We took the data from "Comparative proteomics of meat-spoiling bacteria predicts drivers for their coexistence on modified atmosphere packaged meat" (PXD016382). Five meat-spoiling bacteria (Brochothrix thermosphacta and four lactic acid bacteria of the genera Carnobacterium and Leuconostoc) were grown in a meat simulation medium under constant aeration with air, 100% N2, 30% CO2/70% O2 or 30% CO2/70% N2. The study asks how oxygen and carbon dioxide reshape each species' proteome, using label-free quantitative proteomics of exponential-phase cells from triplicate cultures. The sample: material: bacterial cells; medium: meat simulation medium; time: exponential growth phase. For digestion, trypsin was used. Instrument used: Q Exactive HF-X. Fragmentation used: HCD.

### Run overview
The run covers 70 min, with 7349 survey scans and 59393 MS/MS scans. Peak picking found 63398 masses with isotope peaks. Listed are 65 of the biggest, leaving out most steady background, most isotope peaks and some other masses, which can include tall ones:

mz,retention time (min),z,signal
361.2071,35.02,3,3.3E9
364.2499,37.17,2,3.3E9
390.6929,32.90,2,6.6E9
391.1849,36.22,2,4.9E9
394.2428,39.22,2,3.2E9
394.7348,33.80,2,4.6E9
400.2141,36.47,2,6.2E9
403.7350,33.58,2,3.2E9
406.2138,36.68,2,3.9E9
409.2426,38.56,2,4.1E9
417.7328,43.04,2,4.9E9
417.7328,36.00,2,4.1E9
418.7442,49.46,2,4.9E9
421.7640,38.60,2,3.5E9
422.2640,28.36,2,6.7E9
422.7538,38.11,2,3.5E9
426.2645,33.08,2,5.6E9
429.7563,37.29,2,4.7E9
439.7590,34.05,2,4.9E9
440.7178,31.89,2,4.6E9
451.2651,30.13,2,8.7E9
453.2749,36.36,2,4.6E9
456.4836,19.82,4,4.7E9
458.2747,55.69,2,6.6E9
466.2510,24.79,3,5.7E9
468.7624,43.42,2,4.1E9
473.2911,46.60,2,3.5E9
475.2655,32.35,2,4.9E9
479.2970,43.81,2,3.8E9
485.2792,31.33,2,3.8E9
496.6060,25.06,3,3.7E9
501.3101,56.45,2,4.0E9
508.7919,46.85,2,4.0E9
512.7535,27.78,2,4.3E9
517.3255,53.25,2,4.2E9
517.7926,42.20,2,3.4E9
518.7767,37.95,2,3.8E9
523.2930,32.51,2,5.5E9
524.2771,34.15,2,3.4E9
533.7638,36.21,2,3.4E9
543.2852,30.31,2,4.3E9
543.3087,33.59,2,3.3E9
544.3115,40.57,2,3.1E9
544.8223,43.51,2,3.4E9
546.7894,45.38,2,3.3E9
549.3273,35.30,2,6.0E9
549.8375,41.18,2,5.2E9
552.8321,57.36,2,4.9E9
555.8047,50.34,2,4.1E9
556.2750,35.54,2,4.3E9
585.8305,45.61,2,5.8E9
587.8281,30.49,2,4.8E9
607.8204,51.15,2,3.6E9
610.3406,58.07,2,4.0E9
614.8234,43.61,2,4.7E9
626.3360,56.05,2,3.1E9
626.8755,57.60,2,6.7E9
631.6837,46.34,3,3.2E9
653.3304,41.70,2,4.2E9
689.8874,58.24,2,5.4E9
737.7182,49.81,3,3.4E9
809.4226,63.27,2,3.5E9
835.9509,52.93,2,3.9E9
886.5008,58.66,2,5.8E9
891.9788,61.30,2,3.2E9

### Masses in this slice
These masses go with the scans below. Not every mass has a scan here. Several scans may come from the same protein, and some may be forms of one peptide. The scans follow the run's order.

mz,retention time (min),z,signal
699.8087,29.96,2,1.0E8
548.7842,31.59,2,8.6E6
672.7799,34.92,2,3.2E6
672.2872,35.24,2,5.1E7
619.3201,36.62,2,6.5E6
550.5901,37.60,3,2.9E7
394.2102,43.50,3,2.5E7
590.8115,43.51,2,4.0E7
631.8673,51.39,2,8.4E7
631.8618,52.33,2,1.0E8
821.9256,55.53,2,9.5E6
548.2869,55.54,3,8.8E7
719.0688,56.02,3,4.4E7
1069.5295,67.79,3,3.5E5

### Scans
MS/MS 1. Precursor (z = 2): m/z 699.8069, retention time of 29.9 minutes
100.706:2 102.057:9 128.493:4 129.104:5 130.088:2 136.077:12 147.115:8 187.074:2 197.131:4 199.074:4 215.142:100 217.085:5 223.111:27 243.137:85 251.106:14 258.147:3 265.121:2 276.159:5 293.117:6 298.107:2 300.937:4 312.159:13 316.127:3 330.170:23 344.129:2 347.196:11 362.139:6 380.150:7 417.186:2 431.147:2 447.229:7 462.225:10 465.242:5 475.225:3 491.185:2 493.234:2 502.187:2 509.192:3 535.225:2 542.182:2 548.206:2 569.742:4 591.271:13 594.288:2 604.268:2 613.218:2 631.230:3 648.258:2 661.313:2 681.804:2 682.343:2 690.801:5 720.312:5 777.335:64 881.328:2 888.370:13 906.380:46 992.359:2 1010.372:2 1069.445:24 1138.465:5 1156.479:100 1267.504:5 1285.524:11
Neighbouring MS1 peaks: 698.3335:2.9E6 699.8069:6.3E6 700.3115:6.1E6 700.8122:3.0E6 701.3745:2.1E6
Possible identities:
1) LESYEGEEDAEK	very strong
Peaks accounted for: 1156.479 -> y10; 215.142 -> a2; 243.137 -> b2; 777.335 -> y7; 906.380 -> y8; 223.111 -> internal-SY-CO; 1069.445 -> y9; 330.170 -> b3; 251.106 -> internal-SY; 312.159 -> b3-H2O; 888.370 -> y8-H2O; 591.271 -> y5; 136.077 -> imm. Y; 347.196 -> y3; 1285.524 -> y11; 462.225 -> y4; 102.057 -> imm. E; 147.115 -> y1; 380.150 -> internal-ESY; 362.139 -> internal-ESY-H2O; 293.117 -> internal-YE; 720.312 -> y6; 217.085 -> internal-ES; 465.242 -> a4; 276.159 -> y2; 1267.504 -> y11-H2O; 1138.465 -> y10-H2O; 129.104 -> y1-H2O; 690.801 -> precursor-H2O++; 199.074 -> internal-ES-H2O; 569.742 -> y10-H2O++; 475.225 -> b4-H2O; 258.147 -> y2-H2O; 509.192 -> internal-ESYE; 130.088 -> y1-NH3; 187.074 -> internal-EG; 535.225 -> y9++; 493.234 -> b4; 265.121 -> internal-YE-CO; 604.268 -> b5-H2O; 431.147 -> internal-GEED

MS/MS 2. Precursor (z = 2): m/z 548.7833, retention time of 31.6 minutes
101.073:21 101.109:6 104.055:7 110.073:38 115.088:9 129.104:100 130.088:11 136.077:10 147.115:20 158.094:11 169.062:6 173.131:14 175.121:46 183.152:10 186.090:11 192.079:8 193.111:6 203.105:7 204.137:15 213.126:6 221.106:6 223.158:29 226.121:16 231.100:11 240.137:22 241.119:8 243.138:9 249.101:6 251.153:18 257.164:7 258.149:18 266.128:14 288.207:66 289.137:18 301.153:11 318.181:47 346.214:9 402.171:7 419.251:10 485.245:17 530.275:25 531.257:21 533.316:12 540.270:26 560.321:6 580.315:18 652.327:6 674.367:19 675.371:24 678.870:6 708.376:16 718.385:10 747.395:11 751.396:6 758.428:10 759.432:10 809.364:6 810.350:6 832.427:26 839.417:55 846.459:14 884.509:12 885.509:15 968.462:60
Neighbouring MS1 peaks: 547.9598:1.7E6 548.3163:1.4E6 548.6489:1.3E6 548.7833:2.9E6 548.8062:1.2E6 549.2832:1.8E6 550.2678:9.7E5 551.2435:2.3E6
Possible identities:
1) KEMQYELR	very strong
Peaks accounted for: 288.207 -> y2; 968.462 -> y7; 839.417 -> y6; 175.121 -> y1; 540.270 -> precursor-NH3++; 240.137 -> b2-H2O; 101.073 -> imm. Q; 580.315 -> y4; 258.149 -> b2; 708.376 -> y5; 158.094 -> y1-NH3; 136.077 -> imm. Y; 241.119 -> b2-NH3; 104.055 -> imm. M; 101.109 -> a1; 809.364 -> b6
Probably co-isolated: KQLYPQPINAEGKR, charge 3, m/z 547.98; its peaks: 257.164 -> b2; 533.316 -> b4; 560.321 -> y5; 674.367 -> y6; 758.428 -> b6; 884.509 -> y8

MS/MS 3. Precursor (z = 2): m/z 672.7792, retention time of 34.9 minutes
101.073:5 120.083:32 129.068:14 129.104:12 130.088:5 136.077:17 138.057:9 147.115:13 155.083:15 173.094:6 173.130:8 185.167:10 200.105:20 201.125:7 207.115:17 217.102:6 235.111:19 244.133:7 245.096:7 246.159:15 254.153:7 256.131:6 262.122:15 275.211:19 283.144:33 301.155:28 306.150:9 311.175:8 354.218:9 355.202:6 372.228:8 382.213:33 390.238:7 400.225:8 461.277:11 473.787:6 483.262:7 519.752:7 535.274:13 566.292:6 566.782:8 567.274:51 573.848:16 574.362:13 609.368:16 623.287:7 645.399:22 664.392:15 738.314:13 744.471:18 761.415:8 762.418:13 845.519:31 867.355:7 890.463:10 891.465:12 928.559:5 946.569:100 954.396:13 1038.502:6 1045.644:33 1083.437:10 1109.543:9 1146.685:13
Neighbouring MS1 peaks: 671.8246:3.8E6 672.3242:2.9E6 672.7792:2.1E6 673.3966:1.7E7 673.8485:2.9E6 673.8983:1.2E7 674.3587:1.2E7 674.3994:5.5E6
Possible identities:
1) FNESEN[Deamidated]DFDAR	strong
Peaks accounted for: 120.083 -> imm. F; 262.122 -> b2; 246.159 -> y2; 954.396 -> y8; 738.314 -> y6; 1083.437 -> y9; 623.287 -> y5; 867.355 -> y7; 245.096 -> b2-NH3

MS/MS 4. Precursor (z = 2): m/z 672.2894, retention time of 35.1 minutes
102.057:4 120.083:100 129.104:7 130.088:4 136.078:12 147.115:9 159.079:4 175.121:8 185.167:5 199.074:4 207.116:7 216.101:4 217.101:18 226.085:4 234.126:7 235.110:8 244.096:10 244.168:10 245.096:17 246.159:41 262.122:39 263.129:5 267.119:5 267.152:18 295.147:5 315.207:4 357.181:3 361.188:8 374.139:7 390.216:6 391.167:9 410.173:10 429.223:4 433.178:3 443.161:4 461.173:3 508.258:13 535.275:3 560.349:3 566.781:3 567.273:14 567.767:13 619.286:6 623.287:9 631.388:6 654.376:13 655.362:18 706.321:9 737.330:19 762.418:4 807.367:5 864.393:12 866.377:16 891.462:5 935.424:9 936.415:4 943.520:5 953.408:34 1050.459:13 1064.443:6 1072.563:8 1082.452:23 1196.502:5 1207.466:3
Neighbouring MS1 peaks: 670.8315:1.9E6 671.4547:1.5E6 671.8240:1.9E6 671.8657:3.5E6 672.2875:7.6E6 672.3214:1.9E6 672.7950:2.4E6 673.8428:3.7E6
Relative to scan 3, the neutral mass is about 0.98 Da lighter. Shared peaks include that scan's b2, y2 and y5. Shifted by that mass: scan 3's y6 to 737.330, y7 to 866.377, y8 to 953.408, y9 to 1082.452.
Possible identities:
1) FNESENDFDAR	very strong
Peaks accounted for: 120.083 -> imm. F; 246.159 -> y2; 262.122 -> b2; 953.408 -> y8; 1082.452 -> y9; 737.330 -> y6; 245.096 -> b2-NH3; 866.377 -> y7; 508.258 -> y4; 244.096 -> internal-NE; 391.167 -> b3; 623.287 -> y5; 361.188 -> y3; 175.121 -> y1; 374.139 -> b3-NH3; 234.126 -> a2; 1064.443 -> y9-H2O; 1196.502 -> y10; 226.085 -> internal-NE-H2O; 102.057 -> imm. E; 216.101 -> internal-NE-CO; 461.173 -> b4-NH3

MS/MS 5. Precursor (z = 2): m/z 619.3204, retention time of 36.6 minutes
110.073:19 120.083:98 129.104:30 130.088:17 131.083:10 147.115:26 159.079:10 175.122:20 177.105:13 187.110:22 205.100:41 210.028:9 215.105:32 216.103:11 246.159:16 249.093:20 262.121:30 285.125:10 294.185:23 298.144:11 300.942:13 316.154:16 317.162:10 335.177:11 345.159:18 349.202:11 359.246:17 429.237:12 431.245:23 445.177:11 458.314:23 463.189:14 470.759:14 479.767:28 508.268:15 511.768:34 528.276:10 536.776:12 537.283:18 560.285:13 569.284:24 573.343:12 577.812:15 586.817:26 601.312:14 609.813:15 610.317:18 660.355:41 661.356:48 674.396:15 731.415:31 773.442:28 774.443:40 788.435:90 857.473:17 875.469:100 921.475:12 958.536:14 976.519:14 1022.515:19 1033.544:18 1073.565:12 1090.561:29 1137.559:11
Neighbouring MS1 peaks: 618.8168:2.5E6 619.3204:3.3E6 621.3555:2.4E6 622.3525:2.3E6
Possible identities:
1) FGGTSGGTDVIAR	very strong
Peaks accounted for: 875.469 -> y9; 120.083 -> imm. F; 788.435 -> y8; 205.100 -> b2; 215.105 -> internal-DV; 731.415 -> y7; 262.121 -> b3; 1090.561 -> y12; 458.314 -> y4; 187.110 -> internal-DV-CO; 175.122 -> y1; 1033.544 -> y11; 610.317 -> precursor-H2O++; 345.159 -> b4-H2O; 359.246 -> y3; 246.159 -> y2; 316.154 -> internal-TDV; 508.268 -> y11-H2O++; 674.396 -> y6; 976.519 -> y10; 177.105 -> a2; 573.343 -> y5; 429.237 -> y9-H2O++; 536.776 -> y12-H2O++; 298.144 -> internal-TDV-H2O; 216.103 -> internal-GGT; 131.083 -> internal-GT-CO; 159.079 -> internal-GT

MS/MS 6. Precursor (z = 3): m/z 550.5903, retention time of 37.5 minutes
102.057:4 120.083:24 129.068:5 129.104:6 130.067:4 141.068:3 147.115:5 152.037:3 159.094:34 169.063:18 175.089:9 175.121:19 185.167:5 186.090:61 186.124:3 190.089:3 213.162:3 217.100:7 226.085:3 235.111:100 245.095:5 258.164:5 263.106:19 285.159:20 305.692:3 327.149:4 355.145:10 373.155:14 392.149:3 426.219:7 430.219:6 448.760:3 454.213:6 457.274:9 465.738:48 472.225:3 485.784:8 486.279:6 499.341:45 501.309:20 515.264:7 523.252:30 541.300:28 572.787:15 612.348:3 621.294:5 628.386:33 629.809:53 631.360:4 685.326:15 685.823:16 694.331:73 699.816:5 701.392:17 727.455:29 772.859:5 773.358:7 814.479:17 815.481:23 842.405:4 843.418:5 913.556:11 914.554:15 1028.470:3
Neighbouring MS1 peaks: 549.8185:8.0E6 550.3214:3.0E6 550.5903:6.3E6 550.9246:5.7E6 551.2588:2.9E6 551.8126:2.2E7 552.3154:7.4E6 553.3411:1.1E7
Possible identities:
1) DFENVDAGMRPNER	very strong
Peaks accounted for: 235.111 -> a2; 694.331 -> y12++; 629.809 -> y11++; 465.738 -> y8++; 523.252 -> y9++; 120.083 -> imm. F; 175.121 -> y1; 263.106 -> b2; 685.823 -> y12-NH3++; 572.787 -> y10++; 685.326 -> y12-H2O++; 515.264 -> y4; 430.219 -> y7++; 129.068 -> internal-AG; 621.294 -> y11-NH3++; 245.095 -> b2-H2O; 102.057 -> imm. E; 842.405 -> y7-NH3; 392.149 -> b3; 1028.470 -> y9-NH3

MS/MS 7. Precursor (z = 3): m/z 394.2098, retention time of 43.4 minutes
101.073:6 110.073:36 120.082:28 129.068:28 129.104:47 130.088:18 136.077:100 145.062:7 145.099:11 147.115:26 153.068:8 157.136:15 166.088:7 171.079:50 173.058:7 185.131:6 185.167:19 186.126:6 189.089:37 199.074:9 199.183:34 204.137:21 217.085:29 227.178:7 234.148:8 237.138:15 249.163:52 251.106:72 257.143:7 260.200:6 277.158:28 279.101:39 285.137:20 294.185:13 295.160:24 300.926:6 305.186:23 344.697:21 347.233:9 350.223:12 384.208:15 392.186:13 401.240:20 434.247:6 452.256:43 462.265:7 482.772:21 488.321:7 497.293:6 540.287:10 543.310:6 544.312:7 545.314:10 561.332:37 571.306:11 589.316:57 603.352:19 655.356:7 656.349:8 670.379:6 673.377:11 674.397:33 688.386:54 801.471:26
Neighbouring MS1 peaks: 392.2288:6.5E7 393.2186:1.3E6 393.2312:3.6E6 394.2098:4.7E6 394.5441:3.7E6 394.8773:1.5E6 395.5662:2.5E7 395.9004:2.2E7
Possible identities:
1) TDYLVHFTGK	very strong
Peaks accounted for: 136.077 -> imm. Y; 251.106 -> internal-DY-CO; 589.316 -> y5; 688.386 -> y6; 249.163 -> internal-YL-CO; 129.104 -> y1-H2O; 452.256 -> y4; 279.101 -> internal-DY; 189.089 -> a2; 110.073 -> imm. H; 217.085 -> b2; 277.158 -> internal-YL; 120.082 -> imm. F; 801.471 -> y7; 147.115 -> y1; 295.160 -> y5++; 305.186 -> y3; 344.697 -> y6++; 204.137 -> y2; 482.772 -> y8++; 285.137 -> internal-HF; 401.240 -> y7++; 130.088 -> y1-NH3; 237.138 -> internal-VH; 384.208 -> internal-VHF; 392.186 -> internal-DYL; 350.223 -> internal-LVH; 571.306 -> y5-H2O; 540.287 -> y9++; 199.074 -> b2-H2O; 257.143 -> internal-HF-CO; 434.247 -> y4-H2O; 670.379 -> y6-H2O; 186.126 -> y2-H2O; 497.293 -> internal-LVHF

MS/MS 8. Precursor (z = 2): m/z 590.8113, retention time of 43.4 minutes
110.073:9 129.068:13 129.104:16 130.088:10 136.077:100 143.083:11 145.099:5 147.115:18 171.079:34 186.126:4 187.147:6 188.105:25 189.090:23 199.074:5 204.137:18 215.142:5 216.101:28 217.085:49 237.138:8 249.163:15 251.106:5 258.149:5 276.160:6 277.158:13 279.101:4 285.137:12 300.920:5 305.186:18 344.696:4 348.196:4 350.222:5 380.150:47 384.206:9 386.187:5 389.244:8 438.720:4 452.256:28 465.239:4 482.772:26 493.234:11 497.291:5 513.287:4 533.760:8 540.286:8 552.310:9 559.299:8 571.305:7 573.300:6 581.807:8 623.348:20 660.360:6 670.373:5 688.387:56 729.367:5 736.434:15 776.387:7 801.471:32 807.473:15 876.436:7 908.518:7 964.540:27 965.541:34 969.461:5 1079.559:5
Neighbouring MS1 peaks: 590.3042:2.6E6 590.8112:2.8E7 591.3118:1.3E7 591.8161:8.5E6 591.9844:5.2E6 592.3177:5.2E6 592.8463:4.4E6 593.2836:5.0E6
The same neutral mass as scan 7, in a different charge state and at about the same time. The peaks in common include scan 7's y2, y3, y4, y6, y6++, y7, y8++ and y9++.
Possible identities:
1) TDYLVHFTGK	very strong
Peaks accounted for: 136.077 -> imm. Y; 688.387 -> y6; 217.085 -> b2; 380.150 -> b3; 801.471 -> y7; 452.256 -> y4; 964.540 -> y8; 482.772 -> y8++; 189.090 -> a2; 147.115 -> y1; 305.186 -> y3; 204.137 -> y2; 129.104 -> y1-H2O; 249.163 -> internal-YL-CO; 277.158 -> internal-YL; 285.137 -> internal-HF; 493.234 -> b4; 130.088 -> y1-NH3; 384.206 -> internal-VHF; 110.073 -> imm. H; 540.286 -> y9++; 581.807 -> precursor-H2O++; 237.138 -> internal-VH; 876.436 -> b7; 571.305 -> y5-H2O; 251.106 -> internal-DY-CO; 1079.559 -> y9; 350.222 -> internal-LVH; 729.367 -> b6; 670.373 -> y6-H2O; 199.074 -> b2-H2O; 386.187 -> internal-HFT; 497.291 -> internal-LVHF; 438.720 -> b7++; 279.101 -> internal-DY; 344.696 -> y6++; 513.287 -> internal-YLVH; 186.126 -> y2-H2O; 465.239 -> a4

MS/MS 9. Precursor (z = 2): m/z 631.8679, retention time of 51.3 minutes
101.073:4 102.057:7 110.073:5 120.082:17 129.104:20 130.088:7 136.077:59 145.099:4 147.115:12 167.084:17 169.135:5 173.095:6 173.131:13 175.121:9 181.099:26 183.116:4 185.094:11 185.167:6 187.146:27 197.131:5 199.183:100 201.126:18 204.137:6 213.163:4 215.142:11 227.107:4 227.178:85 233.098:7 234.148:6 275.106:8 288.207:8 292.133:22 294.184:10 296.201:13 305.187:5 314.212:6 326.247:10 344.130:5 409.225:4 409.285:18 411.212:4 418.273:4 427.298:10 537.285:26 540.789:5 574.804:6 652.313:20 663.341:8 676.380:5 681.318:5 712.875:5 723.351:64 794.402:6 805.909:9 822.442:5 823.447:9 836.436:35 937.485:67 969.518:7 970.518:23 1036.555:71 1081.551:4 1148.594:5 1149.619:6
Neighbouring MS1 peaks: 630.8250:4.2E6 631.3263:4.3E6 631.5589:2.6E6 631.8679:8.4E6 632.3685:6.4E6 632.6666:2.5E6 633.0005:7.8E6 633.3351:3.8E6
Possible identities:
1) LIVTIADQSFR	very strong
Peaks accounted for: 199.183 -> a2; 227.178 -> b2; 1036.555 -> y9; 937.485 -> y8; 723.351 -> y6; 836.436 -> y7; 187.146 -> internal-TI-CO; 537.285 -> y4; 652.313 -> y5; 409.285 -> b4-H2O; 201.126 -> internal-VT; 120.082 -> imm. F; 173.131 -> internal-VT-CO; 296.201 -> internal-IVT-H2O; 215.142 -> internal-TI; 326.247 -> b3; 427.298 -> b4; 175.121 -> y1; 185.167 -> internal-IV-CO; 314.212 -> internal-IVT; 197.131 -> internal-TI-H2O; 101.073 -> imm. Q; 183.116 -> internal-VT-H2O; 409.225 -> y3; 213.163 -> internal-IV
Probably co-isolated: YQFFEQLASK, charge 2, m/z 630.82; its peaks: 147.115 -> y1; 234.148 -> y2; 292.133 -> b2; 305.187 -> y3; 418.273 -> y4; 822.442 -> y7; 969.518 -> y8

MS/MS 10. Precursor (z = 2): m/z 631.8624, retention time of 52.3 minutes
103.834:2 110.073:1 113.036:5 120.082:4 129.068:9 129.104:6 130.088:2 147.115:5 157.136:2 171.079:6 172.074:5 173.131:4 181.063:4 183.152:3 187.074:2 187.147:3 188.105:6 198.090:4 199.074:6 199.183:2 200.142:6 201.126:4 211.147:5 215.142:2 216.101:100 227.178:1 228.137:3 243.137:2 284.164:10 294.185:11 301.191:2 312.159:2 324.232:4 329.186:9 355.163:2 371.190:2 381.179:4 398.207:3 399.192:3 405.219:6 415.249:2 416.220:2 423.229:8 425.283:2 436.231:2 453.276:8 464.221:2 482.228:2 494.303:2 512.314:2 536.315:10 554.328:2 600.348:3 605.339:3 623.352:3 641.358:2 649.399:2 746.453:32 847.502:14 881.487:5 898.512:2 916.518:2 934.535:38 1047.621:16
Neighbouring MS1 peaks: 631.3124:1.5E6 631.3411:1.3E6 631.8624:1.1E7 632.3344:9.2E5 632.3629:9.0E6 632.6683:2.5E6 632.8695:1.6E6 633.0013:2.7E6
Possible identities:
1) TNISTPIIEFK	very strong
Peaks accounted for: 216.101 -> b2; 934.535 -> y8; 746.453 -> y6; 1047.621 -> y9; 847.502 -> y7; 294.185 -> y2; 536.315 -> y4; 329.186 -> b3; 423.229 -> y3; 453.276 -> internal-PIIE; 199.074 -> b2-NH3; 405.219 -> y3-H2O; 188.105 -> a2; 129.104 -> y1-H2O; 200.142 -> internal-NI-CO; 147.115 -> y1; 211.147 -> internal-PI; 120.082 -> imm. F; 201.126 -> internal-IS; 198.090 -> b2-H2O; 173.131 -> internal-IS-CO; 324.232 -> internal-PII; 183.152 -> internal-PI-CO; 399.192 -> b4-NH3; 600.348 -> internal-PIIEF; 398.207 -> b4-H2O; 228.137 -> internal-NI; 623.352 -> precursor-NH3++; 215.142 -> internal-IE-CO; 130.088 -> y1-NH3; 301.191 -> a3; 199.183 -> internal-II-CO; 415.249 -> y7-H2O++; 425.283 -> internal-TPII; 243.137 -> internal-IE; 312.159 -> b3-NH3; 916.518 -> y8-H2O; 649.399 -> y5; 416.220 -> b4; 227.178 -> internal-II

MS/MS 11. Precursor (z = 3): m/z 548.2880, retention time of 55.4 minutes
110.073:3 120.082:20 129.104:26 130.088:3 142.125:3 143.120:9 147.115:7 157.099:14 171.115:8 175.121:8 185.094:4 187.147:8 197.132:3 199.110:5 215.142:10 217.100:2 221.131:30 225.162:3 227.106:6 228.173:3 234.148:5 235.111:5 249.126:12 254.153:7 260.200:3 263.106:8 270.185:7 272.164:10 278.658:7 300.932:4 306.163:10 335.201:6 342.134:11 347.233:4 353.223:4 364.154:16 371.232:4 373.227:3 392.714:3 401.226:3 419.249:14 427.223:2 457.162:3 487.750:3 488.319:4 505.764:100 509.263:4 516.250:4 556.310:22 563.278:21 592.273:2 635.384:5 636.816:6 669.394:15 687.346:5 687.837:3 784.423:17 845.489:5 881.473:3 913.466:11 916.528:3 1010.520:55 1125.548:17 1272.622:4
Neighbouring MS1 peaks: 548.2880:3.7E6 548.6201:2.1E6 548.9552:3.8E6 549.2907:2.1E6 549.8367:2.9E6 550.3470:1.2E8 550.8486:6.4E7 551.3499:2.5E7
Possible identities:
1) VGLTFDPEDIHIMR	very strong
Peaks accounted for: 505.764 -> y8++; 1010.520 -> y8; 221.131 -> internal-TF-CO; 129.104 -> a2; 556.310 -> y4; 563.278 -> y9++; 120.082 -> imm. F; 1125.548 -> y9; 784.423 -> y6; 364.154 -> internal-TFD; 669.394 -> y5; 419.249 -> y3; 157.099 -> b2; 249.126 -> internal-TF; 342.134 -> internal-DPE; 913.466 -> y7; 272.164 -> internal-GLT; 215.142 -> internal-LT; 306.163 -> y2; 143.120 -> internal-GL-CO; 187.147 -> internal-LT-CO; 263.106 -> internal-FD; 171.115 -> internal-GL; 175.121 -> y1; 254.153 -> internal-GLT-H2O; 278.658 -> y4++; 270.185 -> b3; 335.201 -> y5++; 227.106 -> internal-PE; 636.816 -> y10++; 235.111 -> internal-FD-CO; 199.110 -> internal-PE-CO; 371.232 -> b4; 1272.622 -> y10; 353.223 -> b4-H2O; 457.162 -> internal-DPED; 392.714 -> y6++; 197.132 -> internal-LT-H2O; 110.073 -> imm. H

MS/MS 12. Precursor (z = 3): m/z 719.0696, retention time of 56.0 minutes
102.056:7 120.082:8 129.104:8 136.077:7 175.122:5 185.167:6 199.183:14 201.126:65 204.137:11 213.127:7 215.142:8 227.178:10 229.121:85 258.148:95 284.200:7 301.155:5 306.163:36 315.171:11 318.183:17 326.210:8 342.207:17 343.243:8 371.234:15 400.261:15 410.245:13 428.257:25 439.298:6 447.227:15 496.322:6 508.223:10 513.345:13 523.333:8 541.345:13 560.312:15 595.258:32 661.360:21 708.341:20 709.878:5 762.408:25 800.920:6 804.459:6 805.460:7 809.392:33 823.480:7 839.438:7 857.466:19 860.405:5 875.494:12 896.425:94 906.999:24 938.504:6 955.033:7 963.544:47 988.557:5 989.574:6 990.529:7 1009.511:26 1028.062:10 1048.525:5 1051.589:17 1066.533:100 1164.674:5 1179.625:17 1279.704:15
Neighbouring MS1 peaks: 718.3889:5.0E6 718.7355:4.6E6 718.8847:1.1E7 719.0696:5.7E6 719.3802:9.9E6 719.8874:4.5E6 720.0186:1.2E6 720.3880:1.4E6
Possible identities:
1) VEIVLRPEDLDLTTIENGK at M+1	very strong
Peaks accounted for: 229.121 -> b2; 201.126 -> a2; 963.544 -> y17++; 762.408 -> y7; 906.999 -> y16++; 661.360 -> y6; 857.466 -> y15++; 342.207 -> b3; 1051.589 -> b9; 318.183 -> y3; 447.227 -> y4; 560.312 -> y5; 1279.704 -> b11; 875.494 -> y8; 204.137 -> y2; 1028.062 -> y18++; 129.104 -> y1-H2O; 990.529 -> y9; 955.033 -> y17-NH3++; 102.056 -> imm. E; 800.920 -> y14++; 301.155 -> y3-NH3; 1164.674 -> b10

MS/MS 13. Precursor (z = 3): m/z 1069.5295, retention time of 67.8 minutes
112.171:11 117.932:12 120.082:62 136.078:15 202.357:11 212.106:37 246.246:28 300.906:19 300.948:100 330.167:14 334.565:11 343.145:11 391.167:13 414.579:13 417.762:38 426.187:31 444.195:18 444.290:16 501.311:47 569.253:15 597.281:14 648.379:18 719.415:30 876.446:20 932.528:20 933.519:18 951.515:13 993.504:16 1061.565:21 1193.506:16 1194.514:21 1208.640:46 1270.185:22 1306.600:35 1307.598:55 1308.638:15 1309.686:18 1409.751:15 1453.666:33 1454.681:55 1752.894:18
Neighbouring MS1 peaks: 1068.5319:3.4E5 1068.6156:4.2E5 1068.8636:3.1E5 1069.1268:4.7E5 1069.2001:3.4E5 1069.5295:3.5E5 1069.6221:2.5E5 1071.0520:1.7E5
Possible identities:
1) HMNTVFQDYGLFPN[Deamidated]MTVFENVAFGPSIK at M+2	moderate
2) HMNTVFQDYGLFPNMTVFENVAFGPSIK at M+3	very weak
A deamidated peptide is hard to tell from a heavier isotope of the unmodified one.
Peaks accounted for under the best match: 120.082 -> imm. F; 1454.681 -> b12 13C; 1307.598 -> b11 13C; 501.311 -> y5; 1208.640 -> y11; 1306.600 -> b11; 1453.666 -> b12; 719.415 -> y7; 1194.514 -> b10 13C; 1061.565 -> y10; 876.446 -> y16++; 932.528 -> y9; 648.379 -> y6; 1193.506 -> b10; 444.290 -> y4; 136.078 -> imm. Y; 391.167 -> internal-FQD

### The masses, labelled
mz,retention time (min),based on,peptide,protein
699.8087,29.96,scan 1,LESYEGEEDAEK,ABC-type quaternary amine transporter (A0A9Q3XTU5)
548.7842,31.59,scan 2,KEMQYELR,ABC-type quaternary amine transporter (A0A9Q3XTU5)
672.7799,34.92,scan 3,FNESEN[Deamidated]DFDAR,ABC-type quaternary amine transporter (A0A9Q3XTU5)
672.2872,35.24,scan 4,FNESENDFDAR,ABC-type quaternary amine transporter (A0A9Q3XTU5)
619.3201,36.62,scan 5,FGGTSGGTDVIAR,YitT family protein (A0A9Q3SWZ0)
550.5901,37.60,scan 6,DFENVDAGMRPNER,ABC-type quaternary amine transporter (A0A9Q3XTU5)
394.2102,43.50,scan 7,TDYLVHFTGK,ABC-type quaternary amine transporter (A0A9Q3XTU5)
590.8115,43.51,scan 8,TDYLVHFTGK,ABC-type quaternary amine transporter (A0A9Q3XTU5)
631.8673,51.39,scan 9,LIVTIADQSFR,ABC-type quaternary amine transporter (A0A9Q3XTU5)
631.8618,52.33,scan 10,TNISTPIIEFK,ABC-type quaternary amine transporter (A0A9Q3XTU5)
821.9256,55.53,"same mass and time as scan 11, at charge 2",VGLTFDPEDIHIMR,ABC-type quaternary amine transporter (A0A9Q3XTU5)
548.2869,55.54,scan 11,VGLTFDPEDIHIMR,ABC-type quaternary amine transporter (A0A9Q3XTU5)
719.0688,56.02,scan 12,VEIVLRPEDLDLTTIENGK at M+1,ABC-type quaternary amine transporter (A0A9Q3XTU5)
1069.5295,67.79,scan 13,HMNTVFQDYGLFPN[Deamidated]MTVFENVAFGPSIK at M+2 (uncertain),ABC-type quaternary amine transporter (A0A9Q3XTU5)

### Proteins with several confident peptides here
- Scans 1, 2, 3, 4, 6, 7, 8, 9, 10, 11, 12 and 13: 10 peptides of ABC-type quaternary amine transporter (C122C_0258, A0A9Q3XTU5). These scans cover residues 2-12, 81-108, 175-182, 251-304 and 334-370 of its 370 residues.